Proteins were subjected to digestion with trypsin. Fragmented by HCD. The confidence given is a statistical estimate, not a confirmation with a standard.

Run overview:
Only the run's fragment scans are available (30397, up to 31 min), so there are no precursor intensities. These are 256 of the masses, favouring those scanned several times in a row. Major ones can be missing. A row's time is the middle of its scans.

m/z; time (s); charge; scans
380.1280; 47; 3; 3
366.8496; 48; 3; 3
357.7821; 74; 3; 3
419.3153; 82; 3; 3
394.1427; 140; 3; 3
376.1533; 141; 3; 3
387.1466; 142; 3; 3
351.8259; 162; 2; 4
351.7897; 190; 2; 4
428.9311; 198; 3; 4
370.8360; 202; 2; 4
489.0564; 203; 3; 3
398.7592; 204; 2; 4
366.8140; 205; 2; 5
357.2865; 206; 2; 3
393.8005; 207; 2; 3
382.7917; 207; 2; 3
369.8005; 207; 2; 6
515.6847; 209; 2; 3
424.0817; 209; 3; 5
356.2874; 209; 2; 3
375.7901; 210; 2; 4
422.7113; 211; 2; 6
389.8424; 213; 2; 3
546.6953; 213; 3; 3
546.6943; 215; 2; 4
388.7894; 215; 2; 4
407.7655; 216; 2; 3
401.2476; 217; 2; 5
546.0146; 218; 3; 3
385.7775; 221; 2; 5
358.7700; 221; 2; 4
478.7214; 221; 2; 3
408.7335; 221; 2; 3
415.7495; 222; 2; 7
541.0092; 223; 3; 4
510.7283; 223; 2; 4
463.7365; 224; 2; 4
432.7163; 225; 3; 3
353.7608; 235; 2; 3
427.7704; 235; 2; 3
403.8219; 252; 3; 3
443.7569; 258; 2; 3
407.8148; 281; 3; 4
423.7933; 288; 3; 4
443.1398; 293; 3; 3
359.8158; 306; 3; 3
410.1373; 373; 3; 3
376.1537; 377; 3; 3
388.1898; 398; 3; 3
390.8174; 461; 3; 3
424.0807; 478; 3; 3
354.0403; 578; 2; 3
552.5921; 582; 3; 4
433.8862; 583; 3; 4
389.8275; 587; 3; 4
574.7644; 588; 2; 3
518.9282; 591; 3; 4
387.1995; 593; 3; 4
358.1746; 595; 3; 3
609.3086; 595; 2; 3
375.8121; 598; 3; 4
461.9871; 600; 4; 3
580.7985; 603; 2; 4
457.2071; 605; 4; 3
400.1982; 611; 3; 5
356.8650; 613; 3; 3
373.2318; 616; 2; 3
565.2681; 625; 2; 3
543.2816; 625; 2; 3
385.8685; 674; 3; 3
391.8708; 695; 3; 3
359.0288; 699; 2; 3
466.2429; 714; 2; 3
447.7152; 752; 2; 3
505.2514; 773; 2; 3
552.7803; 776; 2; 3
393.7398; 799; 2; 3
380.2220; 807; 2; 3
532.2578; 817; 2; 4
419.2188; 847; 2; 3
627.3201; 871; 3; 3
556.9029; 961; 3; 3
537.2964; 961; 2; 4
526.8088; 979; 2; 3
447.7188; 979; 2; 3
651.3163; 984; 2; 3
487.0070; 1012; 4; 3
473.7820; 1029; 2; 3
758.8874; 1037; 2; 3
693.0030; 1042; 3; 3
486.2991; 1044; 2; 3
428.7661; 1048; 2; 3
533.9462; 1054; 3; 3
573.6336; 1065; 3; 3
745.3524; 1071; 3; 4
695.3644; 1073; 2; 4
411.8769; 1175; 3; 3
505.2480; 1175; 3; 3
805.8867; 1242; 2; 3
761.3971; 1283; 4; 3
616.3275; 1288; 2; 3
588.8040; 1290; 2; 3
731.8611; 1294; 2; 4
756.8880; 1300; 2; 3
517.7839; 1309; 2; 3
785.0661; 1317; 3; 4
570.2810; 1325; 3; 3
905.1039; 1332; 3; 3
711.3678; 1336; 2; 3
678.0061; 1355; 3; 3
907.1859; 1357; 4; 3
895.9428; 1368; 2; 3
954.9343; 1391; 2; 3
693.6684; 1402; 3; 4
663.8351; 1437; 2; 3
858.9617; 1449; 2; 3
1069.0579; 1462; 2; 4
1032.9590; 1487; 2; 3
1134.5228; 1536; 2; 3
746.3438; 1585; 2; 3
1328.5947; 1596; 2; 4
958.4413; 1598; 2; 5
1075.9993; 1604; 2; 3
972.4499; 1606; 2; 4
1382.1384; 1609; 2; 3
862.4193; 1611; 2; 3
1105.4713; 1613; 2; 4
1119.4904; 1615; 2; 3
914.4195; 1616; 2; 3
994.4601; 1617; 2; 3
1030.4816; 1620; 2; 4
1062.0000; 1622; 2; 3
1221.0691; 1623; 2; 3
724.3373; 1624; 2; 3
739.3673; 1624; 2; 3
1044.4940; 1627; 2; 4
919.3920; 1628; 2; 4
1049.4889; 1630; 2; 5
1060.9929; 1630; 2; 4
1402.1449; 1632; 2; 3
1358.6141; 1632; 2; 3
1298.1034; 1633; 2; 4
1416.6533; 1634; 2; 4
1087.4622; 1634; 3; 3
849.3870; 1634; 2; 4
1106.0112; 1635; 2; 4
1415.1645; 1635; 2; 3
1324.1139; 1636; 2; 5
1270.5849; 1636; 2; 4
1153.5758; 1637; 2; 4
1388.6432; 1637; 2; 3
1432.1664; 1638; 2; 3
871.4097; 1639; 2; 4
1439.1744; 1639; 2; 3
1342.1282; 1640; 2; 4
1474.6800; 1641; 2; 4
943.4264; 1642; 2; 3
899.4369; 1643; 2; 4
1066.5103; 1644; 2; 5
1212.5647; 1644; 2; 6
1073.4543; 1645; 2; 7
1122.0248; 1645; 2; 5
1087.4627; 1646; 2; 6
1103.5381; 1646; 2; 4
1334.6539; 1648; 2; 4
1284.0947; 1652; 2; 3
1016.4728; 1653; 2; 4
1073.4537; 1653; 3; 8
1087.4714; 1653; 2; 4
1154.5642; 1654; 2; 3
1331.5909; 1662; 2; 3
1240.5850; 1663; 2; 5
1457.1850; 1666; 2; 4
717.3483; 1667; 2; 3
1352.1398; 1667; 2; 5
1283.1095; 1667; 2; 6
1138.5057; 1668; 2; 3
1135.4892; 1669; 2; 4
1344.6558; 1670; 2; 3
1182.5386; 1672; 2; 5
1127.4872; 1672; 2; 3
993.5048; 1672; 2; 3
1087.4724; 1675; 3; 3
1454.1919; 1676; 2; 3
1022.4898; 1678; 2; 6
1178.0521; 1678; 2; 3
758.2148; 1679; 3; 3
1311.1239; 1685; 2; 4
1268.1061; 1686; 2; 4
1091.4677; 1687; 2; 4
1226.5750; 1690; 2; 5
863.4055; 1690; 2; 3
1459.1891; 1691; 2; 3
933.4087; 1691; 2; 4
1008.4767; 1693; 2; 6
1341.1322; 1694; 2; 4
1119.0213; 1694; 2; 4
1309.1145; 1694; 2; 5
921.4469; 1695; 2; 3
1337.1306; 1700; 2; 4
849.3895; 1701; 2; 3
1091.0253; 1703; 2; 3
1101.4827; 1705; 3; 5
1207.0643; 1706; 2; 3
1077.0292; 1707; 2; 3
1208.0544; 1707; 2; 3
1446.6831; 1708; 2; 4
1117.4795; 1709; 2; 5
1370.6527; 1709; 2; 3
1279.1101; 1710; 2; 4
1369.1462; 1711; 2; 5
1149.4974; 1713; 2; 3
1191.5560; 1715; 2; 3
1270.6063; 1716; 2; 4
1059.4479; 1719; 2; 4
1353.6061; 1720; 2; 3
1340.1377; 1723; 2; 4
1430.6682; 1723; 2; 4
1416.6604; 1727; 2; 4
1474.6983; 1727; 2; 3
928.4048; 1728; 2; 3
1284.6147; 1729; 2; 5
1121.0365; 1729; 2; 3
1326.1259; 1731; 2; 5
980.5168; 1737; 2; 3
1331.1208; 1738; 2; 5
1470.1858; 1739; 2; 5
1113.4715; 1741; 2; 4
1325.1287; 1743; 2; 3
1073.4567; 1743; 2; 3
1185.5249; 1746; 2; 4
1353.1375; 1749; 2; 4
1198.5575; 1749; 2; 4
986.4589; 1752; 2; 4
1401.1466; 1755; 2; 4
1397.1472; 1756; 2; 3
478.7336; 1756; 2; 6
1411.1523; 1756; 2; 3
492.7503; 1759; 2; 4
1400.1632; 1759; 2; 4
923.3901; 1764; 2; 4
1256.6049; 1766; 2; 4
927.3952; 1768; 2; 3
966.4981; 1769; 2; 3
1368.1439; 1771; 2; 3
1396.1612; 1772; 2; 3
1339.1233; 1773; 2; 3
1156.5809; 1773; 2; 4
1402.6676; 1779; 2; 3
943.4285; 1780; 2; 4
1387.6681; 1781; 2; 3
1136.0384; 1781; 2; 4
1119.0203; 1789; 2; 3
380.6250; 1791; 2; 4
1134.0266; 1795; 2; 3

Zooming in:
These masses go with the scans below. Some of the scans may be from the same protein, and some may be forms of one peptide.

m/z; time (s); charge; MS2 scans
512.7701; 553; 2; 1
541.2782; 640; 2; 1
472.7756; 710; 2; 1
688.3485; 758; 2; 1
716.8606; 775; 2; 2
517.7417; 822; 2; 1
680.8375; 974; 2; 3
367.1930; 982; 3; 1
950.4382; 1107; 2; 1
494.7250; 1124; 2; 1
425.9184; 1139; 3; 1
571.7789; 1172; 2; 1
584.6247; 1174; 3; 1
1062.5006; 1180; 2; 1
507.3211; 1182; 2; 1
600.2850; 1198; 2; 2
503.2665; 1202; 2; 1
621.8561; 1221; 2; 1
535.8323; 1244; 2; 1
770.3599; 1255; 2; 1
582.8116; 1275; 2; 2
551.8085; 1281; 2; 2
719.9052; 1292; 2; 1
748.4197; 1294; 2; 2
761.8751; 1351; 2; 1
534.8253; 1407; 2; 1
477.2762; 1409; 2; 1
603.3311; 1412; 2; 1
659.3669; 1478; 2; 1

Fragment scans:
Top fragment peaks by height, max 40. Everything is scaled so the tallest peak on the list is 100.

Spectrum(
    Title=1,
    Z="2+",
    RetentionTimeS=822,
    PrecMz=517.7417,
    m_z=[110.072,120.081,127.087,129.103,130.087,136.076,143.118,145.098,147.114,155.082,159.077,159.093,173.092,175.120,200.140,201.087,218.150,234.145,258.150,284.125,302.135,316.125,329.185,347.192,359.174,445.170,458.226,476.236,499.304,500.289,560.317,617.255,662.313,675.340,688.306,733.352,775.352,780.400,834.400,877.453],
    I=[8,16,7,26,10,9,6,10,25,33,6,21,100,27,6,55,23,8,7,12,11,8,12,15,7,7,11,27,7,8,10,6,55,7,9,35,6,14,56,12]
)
Fragment annotation:
- 147.114: y1
- 218.150: y2
- 347.192: y3
- 476.236: y4
- 662.313: y5
- 733.352: y6
- 834.400: y7
- 201.087: b2
- 302.135: b3
- 129.103: y1-H2O
- 130.087: y1-NH3
- 200.140: y2-H2O
- 329.185: y3-H2O
- 458.226: y4-H2O
- 284.125: b3-H2O
- 173.092: a2
- 359.174: int. TAW
- 445.170: int. WEE
- 159.093: imm. W
Peptide matches: {"AETAWEEAK": "very strong"}

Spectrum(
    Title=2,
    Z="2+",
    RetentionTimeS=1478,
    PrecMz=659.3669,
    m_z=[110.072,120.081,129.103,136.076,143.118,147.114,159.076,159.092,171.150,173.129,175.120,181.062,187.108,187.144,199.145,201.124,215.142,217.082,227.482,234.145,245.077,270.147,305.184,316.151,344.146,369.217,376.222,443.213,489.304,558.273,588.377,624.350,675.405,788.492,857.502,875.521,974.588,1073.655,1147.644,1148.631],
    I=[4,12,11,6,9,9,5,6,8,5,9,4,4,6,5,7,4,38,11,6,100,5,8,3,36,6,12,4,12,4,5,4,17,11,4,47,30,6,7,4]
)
Fragment annotation:
- 147.114: y1
- 234.145: y2
- 305.184: y3
- 376.222: y4
- 489.304: y5
- 588.377: y6
- 675.405: y7
- 788.492: y8
- 875.521: y9
- 974.588: y10
- 1073.655: y11
- 245.077: b2
- 344.146: b3
- 443.213: b4
- 129.103: y1-H2O
- 857.502: y9-H2O
- 217.082: a2
- 316.151: a3
- 159.076: int. AS
- 171.150: int. VV-CO
- 173.129: int. SL-CO
- 187.108: int. VS
- 199.145: int. VV
- 201.124: int. SL
Peptide matches: {"DEVVSLSVLAASK": "very strong"}

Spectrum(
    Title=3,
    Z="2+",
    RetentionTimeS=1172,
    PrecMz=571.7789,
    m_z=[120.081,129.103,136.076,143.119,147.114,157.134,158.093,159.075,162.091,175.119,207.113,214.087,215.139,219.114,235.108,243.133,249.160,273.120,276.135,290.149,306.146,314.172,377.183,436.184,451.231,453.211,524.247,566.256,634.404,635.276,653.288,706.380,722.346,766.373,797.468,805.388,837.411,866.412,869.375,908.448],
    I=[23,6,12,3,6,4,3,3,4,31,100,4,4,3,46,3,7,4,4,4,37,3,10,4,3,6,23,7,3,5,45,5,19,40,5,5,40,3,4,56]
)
Fragment annotation:
- 175.119: y1
- 290.149: y2
- 453.211: y3
- 524.247: y4
- 653.288: y5
- 766.373: y6
- 837.411: y7
- 908.448: y8
- 235.108: b2
- 306.146: b3
- 377.183: b4
- 158.093: y1-NH3
- 273.120: y2-NH3
- 436.184: y3-NH3
- 635.276: y5-H2O
- 207.113: a2
- 215.139: int. IE-CO
- 219.114: int. FA
- 243.133: int. IE
- 314.172: int. AIE
- 120.081: imm. F
- 136.076: imm. Y
Peptide matches: {"SFAAIEAYDR": "very strong"}

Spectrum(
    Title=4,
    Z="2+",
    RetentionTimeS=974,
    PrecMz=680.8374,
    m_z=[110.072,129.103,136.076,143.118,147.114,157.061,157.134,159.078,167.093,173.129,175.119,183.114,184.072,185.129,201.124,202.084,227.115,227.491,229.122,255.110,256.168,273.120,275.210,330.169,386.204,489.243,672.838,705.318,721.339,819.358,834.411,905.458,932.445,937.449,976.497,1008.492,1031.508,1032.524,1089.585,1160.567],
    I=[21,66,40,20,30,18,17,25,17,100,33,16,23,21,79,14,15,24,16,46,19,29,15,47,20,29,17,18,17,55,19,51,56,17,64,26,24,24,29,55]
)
Fragment annotation:
- 175.119: y1
- 489.243: y4
- 705.318: y6
- 819.358: y7
- 932.445: y8
- 1031.508: y9
- 1160.567: y10
- 201.124: b2
- 330.169: b3
- 183.114: b2-H2O
- 173.129: a2
Peptide matches: {"TVEVLNTDAE[Carbamidomethyl]GR": "moderate"}

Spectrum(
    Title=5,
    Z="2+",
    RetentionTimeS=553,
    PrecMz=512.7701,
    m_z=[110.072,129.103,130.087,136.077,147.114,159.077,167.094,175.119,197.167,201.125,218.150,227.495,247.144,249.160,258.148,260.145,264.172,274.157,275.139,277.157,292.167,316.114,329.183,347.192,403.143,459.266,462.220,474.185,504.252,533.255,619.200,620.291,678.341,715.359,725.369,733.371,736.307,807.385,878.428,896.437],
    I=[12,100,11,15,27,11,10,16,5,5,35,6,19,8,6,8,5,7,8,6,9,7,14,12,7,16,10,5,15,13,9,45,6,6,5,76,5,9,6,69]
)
Fragment annotation:
- 147.114: y1
- 218.150: y2
- 347.192: y3
- 462.220: y4
- 533.255: y5
- 620.291: y6
- 733.371: y7
- 896.437: y8
- 292.167: b2
- 678.341: b6
- 807.385: b7
- 878.428: b8
- 129.103: y1-H2O
- 130.087: y1-NH3
- 201.125: y2-NH3
- 329.183: y3-H2O
- 715.359: y7-H2O
- 274.157: b2-H2O
- 275.139: b2-NH3
- 264.172: a2
- 504.252: prec-NH3^2+
- 159.077: int. SA
- 249.160: int. YL-CO
- 277.157: int. YL
- 316.114: int. ADE
- 403.143: int. SADE
- 136.077: imm. Y
Peptide matches: {"KYLSADEAK": "very strong"}

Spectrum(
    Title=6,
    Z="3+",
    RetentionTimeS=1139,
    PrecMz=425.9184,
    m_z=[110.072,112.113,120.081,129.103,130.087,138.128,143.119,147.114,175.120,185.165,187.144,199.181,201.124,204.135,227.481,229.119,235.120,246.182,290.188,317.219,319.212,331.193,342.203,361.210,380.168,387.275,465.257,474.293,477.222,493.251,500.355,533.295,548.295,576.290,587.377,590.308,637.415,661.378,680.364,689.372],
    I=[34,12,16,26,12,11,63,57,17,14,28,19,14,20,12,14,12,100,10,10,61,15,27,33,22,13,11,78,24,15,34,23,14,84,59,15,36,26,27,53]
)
Fragment annotation:
- 147.114: y1
- 246.182: y2
- 361.210: y3
- 474.293: y4
- 587.377: y5
- 576.290: b7
- 689.372: b8
- 129.103: y1-H2O
- 130.087: y1-NH3
- 548.295: a7
- 661.378: a8
- 201.124: int. LD-CO
- 229.119: int. LD
- 235.120: int. PH
- 342.203: int. ILD
- 477.222: int. PHGAGG
- 110.072: imm. H
Peptide matches: {"VPHGAGGIILDVK": "very strong"}

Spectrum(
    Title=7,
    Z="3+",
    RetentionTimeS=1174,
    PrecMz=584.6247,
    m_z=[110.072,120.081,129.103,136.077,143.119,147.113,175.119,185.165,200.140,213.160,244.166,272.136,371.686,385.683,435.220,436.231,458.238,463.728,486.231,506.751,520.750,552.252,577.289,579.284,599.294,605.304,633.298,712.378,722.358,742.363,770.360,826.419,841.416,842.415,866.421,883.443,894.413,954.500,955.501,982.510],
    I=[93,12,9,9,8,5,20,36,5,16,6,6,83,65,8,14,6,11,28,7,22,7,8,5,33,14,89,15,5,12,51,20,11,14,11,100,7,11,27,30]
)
Fragment annotation:
- 175.119: y1
- 436.231: y3
- 599.294: y4
- 712.378: y5
- 826.419: y6
- 883.443: y7
- 982.510: y8
- 486.231: b4
- 633.298: b5
- 770.360: b6
- 385.683: b6^2+
- 435.220: b7^2+
- 463.728: b8^2+
- 520.750: b9^2+
- 577.289: b10^2+
- 272.136: y2-NH3
- 866.421: y7-NH3
- 458.238: a4
- 605.304: a5
- 742.363: a6
- 110.072: imm. H
- 120.081: imm. F
- 136.077: imm. Y
Peptide matches: {"AREEFHVGNLYFNR": "very strong"}

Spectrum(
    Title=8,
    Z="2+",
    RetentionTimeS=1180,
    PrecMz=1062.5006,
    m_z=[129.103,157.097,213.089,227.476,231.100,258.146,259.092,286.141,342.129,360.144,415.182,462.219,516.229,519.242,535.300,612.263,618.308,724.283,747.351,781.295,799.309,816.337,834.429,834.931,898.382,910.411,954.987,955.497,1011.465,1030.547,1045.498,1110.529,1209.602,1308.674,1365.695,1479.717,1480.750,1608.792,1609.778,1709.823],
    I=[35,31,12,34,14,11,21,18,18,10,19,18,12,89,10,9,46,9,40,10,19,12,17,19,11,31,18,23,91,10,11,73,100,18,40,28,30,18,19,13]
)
Fragment annotation:
- 462.219: y4
- 519.242: y5
- 618.308: y6
- 747.351: y7
- 910.411: y8
- 1011.465: y9
- 1110.529: y10
- 1209.602: y11
- 1308.674: y12
- 1365.695: y13
- 1479.717: y14
- 1608.792: y15
- 1709.823: y16
- 157.097: b2
- 286.141: b3
- 415.182: b4
- 516.229: b5
- 816.337: b8
- 799.309: b8-NH3
- 898.382: b9-NH3
- 129.103: a2
- 258.146: a3
- 259.092: int. EE
Peptide matches: {"GVEETENGVVVTYEVGGEEK": "very strong"}

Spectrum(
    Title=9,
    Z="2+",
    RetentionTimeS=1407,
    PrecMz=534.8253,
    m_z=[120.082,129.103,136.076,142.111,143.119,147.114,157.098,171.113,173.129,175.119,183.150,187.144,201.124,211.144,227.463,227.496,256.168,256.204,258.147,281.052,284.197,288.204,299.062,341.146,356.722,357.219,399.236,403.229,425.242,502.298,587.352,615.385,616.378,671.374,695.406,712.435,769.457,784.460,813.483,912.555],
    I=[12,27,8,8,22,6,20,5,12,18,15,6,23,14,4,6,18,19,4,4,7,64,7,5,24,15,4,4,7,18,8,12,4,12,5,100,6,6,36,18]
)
Fragment annotation:
- 175.119: y1
- 288.204: y2
- 403.229: y3
- 502.298: y4
- 615.385: y5
- 712.435: y6
- 356.722: y6^2+
- 813.483: y7
- 912.555: y8
- 157.098: b2
- 256.168: b3
- 357.219: b4
- 695.406: y6-NH3
- 129.103: a2
- 173.129: int. VT-CO
- 183.150: int. PI-CO
- 201.124: int. VT
- 211.144: int. PI
- 425.242: int. PIVD
Peptide matches: {"GVVTPIVDLR": "very strong"}

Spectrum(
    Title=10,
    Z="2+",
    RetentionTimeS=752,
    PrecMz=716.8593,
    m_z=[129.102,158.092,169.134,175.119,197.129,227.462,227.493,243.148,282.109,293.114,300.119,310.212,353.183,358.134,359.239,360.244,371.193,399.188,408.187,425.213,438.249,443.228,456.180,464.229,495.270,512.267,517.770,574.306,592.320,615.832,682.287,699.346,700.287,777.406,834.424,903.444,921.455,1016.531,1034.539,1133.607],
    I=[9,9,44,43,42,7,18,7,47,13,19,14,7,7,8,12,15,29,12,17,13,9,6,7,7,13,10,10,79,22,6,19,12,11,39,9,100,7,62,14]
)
Fragment annotation:
- 438.249: y3
- 495.270: y4
- 592.320: y5
- 777.406: y7
- 834.424: y8
- 921.455: y9
- 1034.539: y10
- 517.770: y10^2+
- 1133.607: y11
- 615.832: y12^2+
- 300.119: b3
- 399.188: b4
- 512.267: b5
- 129.102: y1-H2O
- 903.444: y9-H2O
- 1016.531: y10-H2O
- 282.109: b3-H2O
- 371.193: a4
- 169.134: int. PV-CO
- 197.129: int. PV
- 310.212: int. PVL
Peptide matches: {"DSPVLSGGQPGPH[Carbamidomethyl]K": "moderate"}

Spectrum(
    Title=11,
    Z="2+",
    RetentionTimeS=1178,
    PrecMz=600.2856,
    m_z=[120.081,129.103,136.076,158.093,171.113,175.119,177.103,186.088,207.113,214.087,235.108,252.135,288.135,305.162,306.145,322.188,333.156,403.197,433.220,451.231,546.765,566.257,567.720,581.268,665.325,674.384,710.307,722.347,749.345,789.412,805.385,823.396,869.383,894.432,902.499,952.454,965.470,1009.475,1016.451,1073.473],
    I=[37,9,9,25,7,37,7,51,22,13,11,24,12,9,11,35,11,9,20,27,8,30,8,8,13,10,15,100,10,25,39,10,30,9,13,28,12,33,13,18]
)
Relative to scan 3, this peptide measures about 57.01 Da heavier. Recurring here: scan 3's b2, b3 and y1. Shifted by that mass: scan 3's y4 to 581.268, y5 to 710.307, y6 to 823.396, y7 to 894.432, y8 to 965.470.
Fragment annotation:
- 175.119: y1
- 581.268: y4
- 710.307: y5
- 823.396: y6
- 894.432: y7
- 965.470: y8
- 235.108: b2
- 306.145: b3
- 158.093: y1-NH3
- 805.385: y6-H2O
- 403.197: y6-H2O^2+
- 288.135: b3-H2O
- 207.113: a2
- 120.081: imm. F
- 136.076: imm. Y
Peptide matches: {"SFAAIEAYD[Carbamidomethyl]R": "moderate"}

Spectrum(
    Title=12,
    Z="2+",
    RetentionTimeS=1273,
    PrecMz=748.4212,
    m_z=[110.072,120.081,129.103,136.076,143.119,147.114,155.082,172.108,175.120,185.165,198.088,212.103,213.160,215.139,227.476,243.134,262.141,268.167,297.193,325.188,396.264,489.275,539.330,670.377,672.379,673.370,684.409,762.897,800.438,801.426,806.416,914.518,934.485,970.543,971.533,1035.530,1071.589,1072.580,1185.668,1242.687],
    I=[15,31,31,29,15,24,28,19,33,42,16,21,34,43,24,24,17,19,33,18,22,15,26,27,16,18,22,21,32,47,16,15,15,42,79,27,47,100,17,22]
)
Fragment annotation:
- 175.120: y1
- 673.370: y6
- 801.426: y7
- 914.518: y8
- 971.533: y9
- 1072.580: y10
- 1185.668: y11
- 1242.687: y12
- 670.377: y13^2+
- 129.103: a2
- 212.103: int. GPG
- 268.167: int. PGL
- 325.188: int. GPGL
Peptide matches: {"VGPGLTGIQAD[Carbamidomethyl]AIAR": "moderate"}

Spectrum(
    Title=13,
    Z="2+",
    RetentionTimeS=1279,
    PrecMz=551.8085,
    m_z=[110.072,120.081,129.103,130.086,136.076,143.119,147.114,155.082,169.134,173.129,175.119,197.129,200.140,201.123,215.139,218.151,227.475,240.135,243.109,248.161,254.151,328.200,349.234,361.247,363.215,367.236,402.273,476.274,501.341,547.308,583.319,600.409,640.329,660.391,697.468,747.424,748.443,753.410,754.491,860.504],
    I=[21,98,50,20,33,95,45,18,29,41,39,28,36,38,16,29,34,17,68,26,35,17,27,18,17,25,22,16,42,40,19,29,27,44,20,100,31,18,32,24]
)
Fragment annotation:
- 147.114: y1
- 248.161: y2
- 361.247: y3
- 476.274: y4
- 547.308: y5
- 660.391: y6
- 747.424: y7
- 860.504: y8
- 243.109: b3
- 129.103: y1-H2O
- 130.086: y1-NH3
Peptide matches: {"AGNLSIADLTK": "very strong"}

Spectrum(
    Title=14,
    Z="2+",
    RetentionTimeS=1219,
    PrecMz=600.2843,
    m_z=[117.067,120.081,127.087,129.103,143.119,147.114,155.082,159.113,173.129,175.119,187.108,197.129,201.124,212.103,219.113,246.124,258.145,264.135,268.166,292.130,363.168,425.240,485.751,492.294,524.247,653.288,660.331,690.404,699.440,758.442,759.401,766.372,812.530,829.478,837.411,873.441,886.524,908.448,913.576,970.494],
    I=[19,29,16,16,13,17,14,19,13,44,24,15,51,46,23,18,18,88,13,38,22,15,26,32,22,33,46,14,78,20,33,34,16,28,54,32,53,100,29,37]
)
Fragment annotation:
- 175.119: y1
- 524.247: y4
- 653.288: y5
- 766.372: y6
- 837.411: y7
- 908.448: y8
- 292.130: b2
- 363.168: b3
- 117.067: a1
- 264.135: a2
- 120.081: imm. F
Peptide matches: {"[Carbamidomethyl]-SFAAIEAYDR": "weak"}

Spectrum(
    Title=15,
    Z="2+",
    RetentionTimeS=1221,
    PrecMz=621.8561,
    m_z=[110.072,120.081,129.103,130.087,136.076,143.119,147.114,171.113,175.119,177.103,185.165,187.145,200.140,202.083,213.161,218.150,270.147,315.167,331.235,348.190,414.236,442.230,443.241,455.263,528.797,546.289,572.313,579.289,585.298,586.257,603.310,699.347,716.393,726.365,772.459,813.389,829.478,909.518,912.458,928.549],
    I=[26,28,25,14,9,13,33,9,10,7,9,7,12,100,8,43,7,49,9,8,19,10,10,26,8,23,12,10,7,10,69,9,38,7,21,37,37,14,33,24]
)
Fragment annotation:
- 147.114: y1
- 348.190: y4
- 546.289: y6
- 603.310: y7
- 716.393: y8
- 829.478: y9
- 928.549: y10
- 202.083: b2
- 315.167: b3
- 414.236: b4
- 129.103: y1-H2O
- 130.087: y1-NH3
- 585.298: y7-H2O
- 143.119: int. IG-CO
- 171.113: int. IG
- 185.165: int. IV-CO
- 213.161: int. IV
Peptide matches: {"SNIVLIGPTGSGK": "very strong"}

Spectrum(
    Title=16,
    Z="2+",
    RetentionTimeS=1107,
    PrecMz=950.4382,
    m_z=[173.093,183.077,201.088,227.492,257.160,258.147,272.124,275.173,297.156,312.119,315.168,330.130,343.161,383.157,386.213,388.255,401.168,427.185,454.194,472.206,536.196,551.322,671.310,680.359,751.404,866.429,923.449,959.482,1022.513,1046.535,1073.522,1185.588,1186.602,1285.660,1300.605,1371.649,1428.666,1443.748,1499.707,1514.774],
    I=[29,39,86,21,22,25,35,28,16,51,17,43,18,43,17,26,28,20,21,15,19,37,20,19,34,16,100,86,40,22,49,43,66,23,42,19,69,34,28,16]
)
Fragment annotation:
- 275.173: y2
- 388.255: y3
- 551.322: y4
- 680.359: y5
- 751.404: y6
- 866.429: y7
- 923.449: y8
- 1022.513: y9
- 1185.588: y10
- 1300.605: y11
- 1371.649: y12
- 1428.666: y13
- 1499.707: y14
- 201.088: b2
- 330.130: b3
- 401.168: b4
- 472.206: b5
- 257.160: y2-H2O
- 258.147: y2-NH3
- 183.077: b2-H2O
- 312.119: b3-H2O
- 383.157: b4-H2O
- 454.194: b5-H2O
- 173.093: a2
- 272.124: int. AEA
- 343.161: int. AEAA
Peptide matches: {"EAEAAGADYVGDAEYIQK": "very strong"}

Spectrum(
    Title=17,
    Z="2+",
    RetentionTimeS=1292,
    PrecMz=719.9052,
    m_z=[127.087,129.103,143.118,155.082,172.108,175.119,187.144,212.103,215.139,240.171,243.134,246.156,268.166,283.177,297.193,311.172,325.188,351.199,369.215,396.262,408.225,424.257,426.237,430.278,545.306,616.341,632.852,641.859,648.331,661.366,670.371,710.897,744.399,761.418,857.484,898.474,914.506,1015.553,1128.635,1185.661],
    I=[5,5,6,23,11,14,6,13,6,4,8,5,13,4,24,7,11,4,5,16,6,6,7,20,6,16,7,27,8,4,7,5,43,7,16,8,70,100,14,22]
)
Fragment annotation:
- 175.119: y1
- 246.156: y2
- 430.278: y4
- 545.306: y5
- 616.341: y6
- 744.399: y7
- 857.484: y8
- 914.506: y9
- 1015.553: y10
- 1128.635: y11
- 1185.661: y12
- 641.859: y13^2+
- 670.371: y14^2+
- 311.172: b4
- 424.257: b5
- 632.852: y13-H2O^2+
- 661.366: y14-H2O^2+
- 129.103: a2
- 283.177: a4
- 396.262: a5
- 710.897: prec-H2O^2+
- 127.087: int. GP-CO
- 155.082: int. GP
- 187.144: int. LT-CO
- 212.103: int. GPG
- 215.139: int. LT
- 268.166: int. PGL
- 325.188: int. GPGL
- 369.215: int. PGLT
- 426.237: int. PGLTG
Peptide matches: {"VGPGLTGIQADAIAR": "very strong"}

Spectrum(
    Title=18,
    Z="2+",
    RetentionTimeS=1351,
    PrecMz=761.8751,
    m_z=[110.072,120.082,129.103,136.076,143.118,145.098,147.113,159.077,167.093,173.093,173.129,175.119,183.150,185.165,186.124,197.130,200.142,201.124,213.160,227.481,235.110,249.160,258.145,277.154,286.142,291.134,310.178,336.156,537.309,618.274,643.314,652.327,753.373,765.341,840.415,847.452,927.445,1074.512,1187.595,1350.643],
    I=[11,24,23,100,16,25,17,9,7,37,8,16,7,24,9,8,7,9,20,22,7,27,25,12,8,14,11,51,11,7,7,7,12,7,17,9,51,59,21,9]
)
Fragment annotation:
- 147.113: y1
- 310.178: y2
- 537.309: y4
- 652.327: y5
- 753.373: y6
- 840.415: y7
- 927.445: y8
- 1074.512: y9
- 1187.595: y10
- 1350.643: y11
- 173.093: b2
- 336.156: b3
- 129.103: y1-H2O
- 145.098: a2
- 235.110: int. AY
- 249.160: int. YL-CO
- 277.154: int. YL
- 120.082: imm. F
- 136.076: imm. Y
Peptide matches: {"TAYLFSSTDNIYK": "very strong"}

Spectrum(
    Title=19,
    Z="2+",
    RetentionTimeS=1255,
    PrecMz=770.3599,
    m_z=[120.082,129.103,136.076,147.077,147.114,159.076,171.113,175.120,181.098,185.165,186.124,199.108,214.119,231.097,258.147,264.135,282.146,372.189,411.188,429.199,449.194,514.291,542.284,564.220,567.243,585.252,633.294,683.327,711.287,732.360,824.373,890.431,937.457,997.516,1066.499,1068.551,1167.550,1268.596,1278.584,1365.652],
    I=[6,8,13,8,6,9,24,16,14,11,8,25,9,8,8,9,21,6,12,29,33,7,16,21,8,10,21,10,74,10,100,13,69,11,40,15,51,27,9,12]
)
Fragment annotation:
- 175.120: y1
- 449.194: y3
- 564.220: y4
- 711.287: y5
- 824.373: y6
- 937.457: y7
- 1066.499: y8
- 1167.550: y9
- 1268.596: y10
- 1365.652: y11
- 683.327: y11^2+
- 585.252: b6-H2O
- 147.077: a2
- 171.113: int. PT-CO
- 181.098: int. PT-H2O
- 199.108: int. PT
- 231.097: int. TE
- 429.199: int. PTTE
- 542.284: int. PTTEI
- 120.082: imm. F
Peptide matches: {"SSPTTEIIFDNC[Carbamidomethyl]R": "very strong"}
Likely co-fragmented peptide: TGVNVAYETSVALSK, charge 2, m/z 769.91; its peaks: y1 147.114, b2 159.076, b3 258.147, b4 372.189, y9 997.516, y10 1068.551

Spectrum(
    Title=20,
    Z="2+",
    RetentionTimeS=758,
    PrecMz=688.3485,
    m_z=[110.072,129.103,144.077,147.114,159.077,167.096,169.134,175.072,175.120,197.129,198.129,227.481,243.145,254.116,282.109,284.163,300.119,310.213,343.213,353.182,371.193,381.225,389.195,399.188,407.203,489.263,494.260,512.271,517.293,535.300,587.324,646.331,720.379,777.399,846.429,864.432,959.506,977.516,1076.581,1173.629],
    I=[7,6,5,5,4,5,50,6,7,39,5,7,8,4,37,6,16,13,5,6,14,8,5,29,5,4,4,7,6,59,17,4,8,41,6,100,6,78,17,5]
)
Fragment annotation:
- 147.114: y1
- 381.225: y3
- 535.300: y5
- 720.379: y7
- 777.399: y8
- 864.432: y9
- 977.516: y10
- 489.263: y10^2+
- 1076.581: y11
- 1173.629: y12
- 587.324: y12^2+
- 300.119: b3
- 399.188: b4
- 512.271: b5
- 129.103: y1-H2O
- 646.331: y6-NH3
- 846.429: y9-H2O
- 959.506: y10-H2O
- 282.109: b3-H2O
- 494.260: b5-H2O
- 175.072: a2
- 371.193: a4
- 169.134: int. PV-CO
- 197.129: int. PV
- 284.163: int. SPV
- 310.213: int. PVL
- 389.195: int. PGPH
- 110.072: imm. H
Peptide matches: {"DSPVLSGGQPGPHK": "very strong"}

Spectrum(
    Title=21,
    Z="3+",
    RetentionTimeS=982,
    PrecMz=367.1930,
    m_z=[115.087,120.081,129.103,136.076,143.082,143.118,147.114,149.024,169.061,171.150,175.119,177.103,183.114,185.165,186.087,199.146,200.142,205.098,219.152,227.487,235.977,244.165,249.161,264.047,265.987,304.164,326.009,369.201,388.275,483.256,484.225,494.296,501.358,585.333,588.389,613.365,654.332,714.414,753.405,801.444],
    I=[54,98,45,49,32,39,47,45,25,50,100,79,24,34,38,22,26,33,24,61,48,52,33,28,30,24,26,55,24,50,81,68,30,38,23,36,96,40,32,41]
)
Fragment annotation:
- 175.119: y1
- 369.201: y3
- 484.225: y4
- 654.332: y6
- 753.405: y7
- 143.082: b2
- 115.087: a2
- 304.164: int. GFV
- 120.081: imm. F
Peptide matches: {"AAGFVGLN[Deamidated]GHR": "very strong"}

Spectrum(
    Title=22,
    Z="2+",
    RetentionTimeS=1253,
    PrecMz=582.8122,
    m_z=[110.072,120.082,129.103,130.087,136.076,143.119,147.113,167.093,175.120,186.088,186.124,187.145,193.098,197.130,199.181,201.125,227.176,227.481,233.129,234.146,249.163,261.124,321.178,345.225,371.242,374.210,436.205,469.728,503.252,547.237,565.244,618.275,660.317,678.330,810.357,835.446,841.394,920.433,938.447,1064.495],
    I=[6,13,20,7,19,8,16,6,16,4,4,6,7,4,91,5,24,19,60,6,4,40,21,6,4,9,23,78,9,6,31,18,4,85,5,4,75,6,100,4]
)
Fragment annotation:
- 147.113: y1
- 234.146: y2
- 321.178: y3
- 436.205: y4
- 565.244: y5
- 678.330: y6
- 841.394: y7
- 938.447: y8
- 469.728: y8^2+
- 227.176: b2
- 129.103: y1-H2O
- 130.087: y1-NH3
- 547.237: y5-H2O
- 660.317: y6-H2O
- 920.433: y8-H2O
- 199.181: a2
- 233.129: int. PY-CO
- 261.124: int. PY
- 374.210: int. LPY
- 503.252: int. PYLE
- 618.275: int. PYLED
- 136.076: imm. Y
Peptide matches: {"ILPYLEDSSK": "very strong"}

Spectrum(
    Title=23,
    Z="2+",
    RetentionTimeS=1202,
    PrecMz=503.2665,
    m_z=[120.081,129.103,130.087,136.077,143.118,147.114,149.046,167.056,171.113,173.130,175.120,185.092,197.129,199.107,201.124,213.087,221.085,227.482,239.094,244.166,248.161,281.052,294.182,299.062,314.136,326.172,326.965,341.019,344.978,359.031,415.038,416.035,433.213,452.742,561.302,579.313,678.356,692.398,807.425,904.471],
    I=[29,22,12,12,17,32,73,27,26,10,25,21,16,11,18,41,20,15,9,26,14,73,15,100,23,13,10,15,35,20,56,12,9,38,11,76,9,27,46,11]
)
Fragment annotation:
- 147.114: y1
- 248.161: y2
- 579.313: y5
- 692.398: y6
- 807.425: y7
- 904.471: y8
- 452.742: y8^2+
- 199.107: b2
- 314.136: b3
- 129.103: y1-H2O
- 130.087: y1-NH3
- 561.302: y5-H2O
- 171.113: a2
- 326.172: int. PDL
- 120.081: imm. F
Peptide matches: {"TPDLPSFTK": "very strong"}

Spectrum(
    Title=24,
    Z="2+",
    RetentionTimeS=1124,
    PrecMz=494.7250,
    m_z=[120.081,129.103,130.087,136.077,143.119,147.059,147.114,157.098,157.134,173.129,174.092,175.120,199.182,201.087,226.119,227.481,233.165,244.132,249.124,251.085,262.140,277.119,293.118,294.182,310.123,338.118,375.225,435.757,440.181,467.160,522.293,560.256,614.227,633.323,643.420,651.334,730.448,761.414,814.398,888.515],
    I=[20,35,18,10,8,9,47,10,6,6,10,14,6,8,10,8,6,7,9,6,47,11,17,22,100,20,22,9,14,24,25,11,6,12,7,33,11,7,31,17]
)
Fragment annotation:
- 147.114: y1
- 262.140: y2
- 375.225: y3
- 522.293: y4
- 651.334: y5
- 814.398: y6
- 338.118: b2
- 467.160: b3
- 614.227: b4
- 129.103: y1-H2O
- 130.087: y1-NH3
- 244.132: y2-H2O
- 633.323: y5-H2O
- 147.059: a1
- 310.123: a2
- 249.124: int. EF-CO
- 277.119: int. EF
- 440.181: int. YEF
- 120.081: imm. F
- 136.077: imm. Y
Peptide matches: {"[Carbamyl]-MYEFLDK": "strong"}

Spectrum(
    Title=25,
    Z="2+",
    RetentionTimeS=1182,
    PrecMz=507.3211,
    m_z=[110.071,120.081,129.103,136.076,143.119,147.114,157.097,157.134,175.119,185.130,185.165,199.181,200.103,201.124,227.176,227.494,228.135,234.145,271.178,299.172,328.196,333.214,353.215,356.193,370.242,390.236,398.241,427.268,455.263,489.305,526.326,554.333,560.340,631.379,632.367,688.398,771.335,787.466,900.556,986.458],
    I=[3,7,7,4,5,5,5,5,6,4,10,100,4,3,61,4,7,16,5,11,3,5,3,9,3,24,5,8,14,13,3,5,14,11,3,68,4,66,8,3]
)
Fragment annotation:
- 147.114: y1
- 234.145: y2
- 333.214: y3
- 390.236: y4
- 489.305: y5
- 560.340: y6
- 631.379: y7
- 688.398: y8
- 787.466: y9
- 900.556: y10
- 227.176: b2
- 129.103: y1-H2O
- 199.181: a2
- 157.097: int. VG
- 200.103: int. GAA
- 228.135: int. VGA
- 299.172: int. VGAA
Peptide matches: {"LLVGAAVGVSK": "very strong"}

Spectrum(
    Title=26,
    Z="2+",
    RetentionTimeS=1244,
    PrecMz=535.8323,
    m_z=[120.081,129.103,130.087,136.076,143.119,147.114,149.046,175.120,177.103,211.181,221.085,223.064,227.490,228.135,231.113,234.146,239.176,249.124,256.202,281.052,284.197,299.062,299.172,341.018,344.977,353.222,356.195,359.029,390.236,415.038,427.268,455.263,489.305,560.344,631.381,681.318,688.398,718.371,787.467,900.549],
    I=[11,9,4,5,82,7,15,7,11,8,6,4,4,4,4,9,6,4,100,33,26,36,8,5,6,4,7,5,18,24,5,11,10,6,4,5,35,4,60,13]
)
Against scan 25, this peptide measures about 57.02 Da heavier. Shared peaks include scan 25's y2, y4, y5, y6, y7, y8, y9 and y10. Moved by the same mass: scan 25's b2 to 284.197.
Fragment annotation:
- 147.114: y1
- 234.146: y2
- 390.236: y4
- 489.305: y5
- 560.344: y6
- 631.381: y7
- 688.398: y8
- 787.467: y9
- 900.549: y10
- 284.197: b2
- 129.103: y1-H2O
- 130.087: y1-NH3
- 143.119: a1
- 256.202: a2
- 228.135: int. VGA
- 299.172: int. VGAA
Peptide matches: {"[Carbamidomethyl]-LLVGAAVGVSK": "strong"}

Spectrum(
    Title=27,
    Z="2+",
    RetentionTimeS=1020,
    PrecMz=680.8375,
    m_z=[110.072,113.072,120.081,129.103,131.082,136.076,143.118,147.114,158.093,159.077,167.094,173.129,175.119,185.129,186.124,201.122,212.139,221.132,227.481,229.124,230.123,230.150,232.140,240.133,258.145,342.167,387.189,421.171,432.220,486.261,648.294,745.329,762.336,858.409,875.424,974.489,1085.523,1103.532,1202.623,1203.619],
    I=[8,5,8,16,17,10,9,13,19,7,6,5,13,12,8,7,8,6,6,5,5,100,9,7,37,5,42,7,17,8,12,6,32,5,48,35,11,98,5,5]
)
Fragment annotation:
- 175.119: y1
- 232.140: y2
- 432.220: y4
- 648.294: y6
- 762.336: y7
- 875.424: y8
- 974.489: y9
- 1103.532: y10
- 159.077: b1
- 258.145: b2
- 387.189: b3
- 486.261: b4
- 158.093: y1-NH3
- 858.409: y8-NH3
- 1085.523: y10-H2O
- 240.133: b2-H2O
- 131.082: a1
- 230.150: a2
Peptide matches: {"[Carbamidomethyl]-TVEVLNTDAEGR": "moderate"}

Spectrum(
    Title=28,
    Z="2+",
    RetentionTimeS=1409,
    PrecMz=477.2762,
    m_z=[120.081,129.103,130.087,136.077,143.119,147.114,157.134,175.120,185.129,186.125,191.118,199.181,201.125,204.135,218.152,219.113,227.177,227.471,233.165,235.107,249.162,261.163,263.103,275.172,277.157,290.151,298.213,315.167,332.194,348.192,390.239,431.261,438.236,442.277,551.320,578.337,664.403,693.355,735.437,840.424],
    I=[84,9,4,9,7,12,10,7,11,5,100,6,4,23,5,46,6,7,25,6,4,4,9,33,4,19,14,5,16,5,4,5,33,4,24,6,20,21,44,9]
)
Fragment annotation:
- 147.114: y1
- 204.135: y2
- 275.172: y3
- 438.236: y4
- 551.320: y5
- 664.403: y6
- 735.437: y7
- 219.113: b2
- 290.151: b3
- 129.103: y1-H2O
- 130.087: y1-NH3
- 186.125: y2-H2O
- 191.118: a2
- 157.134: int. AL-CO
- 185.129: int. AL
- 199.181: int. LL-CO
- 227.177: int. LL
- 235.107: int. YA
- 249.162: int. LY-CO
- 277.157: int. LY
- 298.213: int. ALL
- 348.192: int. LYA
- 390.239: int. LLY
- 120.081: imm. F
- 136.077: imm. Y
Peptide matches: {"AFALLYAGK": "very strong"}

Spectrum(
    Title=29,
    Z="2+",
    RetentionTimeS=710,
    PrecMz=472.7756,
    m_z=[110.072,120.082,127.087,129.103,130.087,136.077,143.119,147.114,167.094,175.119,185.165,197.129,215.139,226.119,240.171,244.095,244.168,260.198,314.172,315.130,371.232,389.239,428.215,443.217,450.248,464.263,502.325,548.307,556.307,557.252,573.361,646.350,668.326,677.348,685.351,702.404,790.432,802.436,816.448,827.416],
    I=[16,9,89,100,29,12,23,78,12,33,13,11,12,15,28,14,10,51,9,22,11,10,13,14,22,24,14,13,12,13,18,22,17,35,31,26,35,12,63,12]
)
Fragment annotation:
- 147.114: y1
- 260.198: y2
- 389.239: y3
- 502.325: y4
- 573.361: y5
- 702.404: y6
- 816.448: y7
- 556.307: b5
- 685.351: b6
- 129.103: y1-H2O
- 130.087: y1-NH3
- 371.232: y3-H2O
- 226.119: b2-NH3
- 668.326: b6-NH3
- 464.263: prec-NH3^2+
- 244.095: int. NE
- 314.172: int. EAL
- 315.130: int. NEA
- 428.215: int. NEAL
- 443.217: int. EALE
Peptide matches: {"KNEALEIK": "very strong"}

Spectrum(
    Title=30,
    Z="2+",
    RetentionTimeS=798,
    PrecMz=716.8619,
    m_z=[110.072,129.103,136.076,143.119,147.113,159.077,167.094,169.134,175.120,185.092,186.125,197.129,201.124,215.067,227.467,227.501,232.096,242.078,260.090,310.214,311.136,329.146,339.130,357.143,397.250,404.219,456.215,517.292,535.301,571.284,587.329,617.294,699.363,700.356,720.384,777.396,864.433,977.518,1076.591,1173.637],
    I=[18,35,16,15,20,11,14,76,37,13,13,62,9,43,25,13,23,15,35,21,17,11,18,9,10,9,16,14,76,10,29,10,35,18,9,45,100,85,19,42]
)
Fragment annotation:
- 147.113: y1
- 535.301: y5
- 720.384: y7
- 777.396: y8
- 864.433: y9
- 977.518: y10
- 1076.591: y11
- 1173.637: y12
- 587.329: y12^2+
- 260.090: b2
- 357.143: b3
- 456.215: b4
- 129.103: y1-H2O
- 242.078: b2-H2O
- 339.130: b3-H2O
- 232.096: a2
- 329.146: a3
- 169.134: int. PV-CO
- 185.092: int. SP
- 197.129: int. PV
- 201.124: int. LS
- 310.214: int. PVL
- 110.072: imm. H
Peptide matches: {"D[Carbamidomethyl]SPVLSGGQPGPHK": "weak", "[Carbamidomethyl]-DSPVLSGGQPGPHK": "very weak"}
Localization is not certain.

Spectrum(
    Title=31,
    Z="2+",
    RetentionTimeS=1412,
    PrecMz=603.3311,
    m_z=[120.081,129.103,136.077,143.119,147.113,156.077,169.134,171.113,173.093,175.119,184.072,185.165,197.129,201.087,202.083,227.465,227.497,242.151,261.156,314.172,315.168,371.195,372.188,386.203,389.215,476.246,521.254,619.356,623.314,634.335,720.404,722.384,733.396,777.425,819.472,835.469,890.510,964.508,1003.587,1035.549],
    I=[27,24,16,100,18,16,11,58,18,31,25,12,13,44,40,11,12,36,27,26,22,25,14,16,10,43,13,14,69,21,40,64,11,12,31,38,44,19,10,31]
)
Fragment annotation:
- 147.113: y1
- 261.156: y2
- 389.215: y3
- 476.246: y4
- 623.314: y5
- 722.384: y6
- 835.469: y7
- 964.508: y8
- 1035.549: y9
- 171.113: b2
- 242.151: b3
- 371.195: b4
- 129.103: y1-H2O
- 372.188: y3-NH3
- 143.119: a2
- 173.093: int. AE-CO
- 201.087: int. AE
- 314.172: int. IAE
- 120.081: imm. F
Peptide matches: {"GIAELVFSQNK": "very strong"}

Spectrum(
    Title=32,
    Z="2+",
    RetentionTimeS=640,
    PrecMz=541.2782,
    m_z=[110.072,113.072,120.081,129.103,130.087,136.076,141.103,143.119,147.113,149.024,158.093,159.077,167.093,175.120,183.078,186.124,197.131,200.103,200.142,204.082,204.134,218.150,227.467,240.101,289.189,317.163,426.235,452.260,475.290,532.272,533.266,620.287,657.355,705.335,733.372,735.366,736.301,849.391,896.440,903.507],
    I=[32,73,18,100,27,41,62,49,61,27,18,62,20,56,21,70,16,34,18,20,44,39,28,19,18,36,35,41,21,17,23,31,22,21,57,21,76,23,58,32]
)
Compared with scan 5, this peptide measures about 57.02 Da heavier. Shared peaks include that scan's y1, y2, y5, y6, y7 and y8. Moved by the same mass: scan 5's b6 to 735.366.
Fragment annotation:
- 147.113: y1
- 218.150: y2
- 533.266: y5
- 620.287: y6
- 733.372: y7
- 896.440: y8
- 186.124: b1
- 735.366: b6
- 129.103: y1-H2O
- 130.087: y1-NH3
- 532.272: prec-H2O^2+
- 136.076: imm. Y
Peptide matches: {"[Carbamidomethyl]-KYLSADEAK": "moderate", "K[Carbamidomethyl]YLSADEAK": "very weak"}
Localization is not certain.

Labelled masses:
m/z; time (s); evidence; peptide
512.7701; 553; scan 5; KYLSADEAK
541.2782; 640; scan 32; [Carbamidomethyl]-KYLSADEAK (site uncertain)
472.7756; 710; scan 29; KNEALEIK
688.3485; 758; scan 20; DSPVLSGGQPGPHK
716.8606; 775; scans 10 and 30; DSPVLSGGQPGPH[Carbamidomethyl]K (uncertain)
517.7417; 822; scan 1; AETAWEEAK
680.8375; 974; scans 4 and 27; [Carbamidomethyl]-TVEVLNTDAEGR (uncertain)
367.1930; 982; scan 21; AAGFVGLN[Deamidated]GHR
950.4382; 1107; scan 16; EAEAAGADYVGDAEYIQK
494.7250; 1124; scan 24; [Carbamyl]-MYEFLDK
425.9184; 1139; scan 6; VPHGAGGIILDVK
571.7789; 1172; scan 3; SFAAIEAYDR
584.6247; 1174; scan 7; AREEFHVGNLYFNR
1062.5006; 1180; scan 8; GVEETENGVVVTYEVGGEEK
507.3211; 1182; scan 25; LLVGAAVGVSK
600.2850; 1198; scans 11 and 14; SFAAIEAYD[Carbamidomethyl]R (uncertain)
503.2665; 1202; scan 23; TPDLPSFTK
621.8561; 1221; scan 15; SNIVLIGPTGSGK
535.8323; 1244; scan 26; [Carbamidomethyl]-LLVGAAVGVSK
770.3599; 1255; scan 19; SSPTTEIIFDNC[Carbamidomethyl]R
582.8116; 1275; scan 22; ILPYLEDSSK
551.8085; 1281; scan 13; AGNLSIADLTK
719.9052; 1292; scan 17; VGPGLTGIQADAIAR
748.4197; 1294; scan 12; VGPGLTGIQAD[Carbamidomethyl]AIAR (uncertain)
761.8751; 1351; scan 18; TAYLFSSTDNIYK
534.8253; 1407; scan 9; GVVTPIVDLR
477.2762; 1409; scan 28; AFALLYAGK
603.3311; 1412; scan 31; GIAELVFSQNK
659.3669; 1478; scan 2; DEVVSLSVLAASK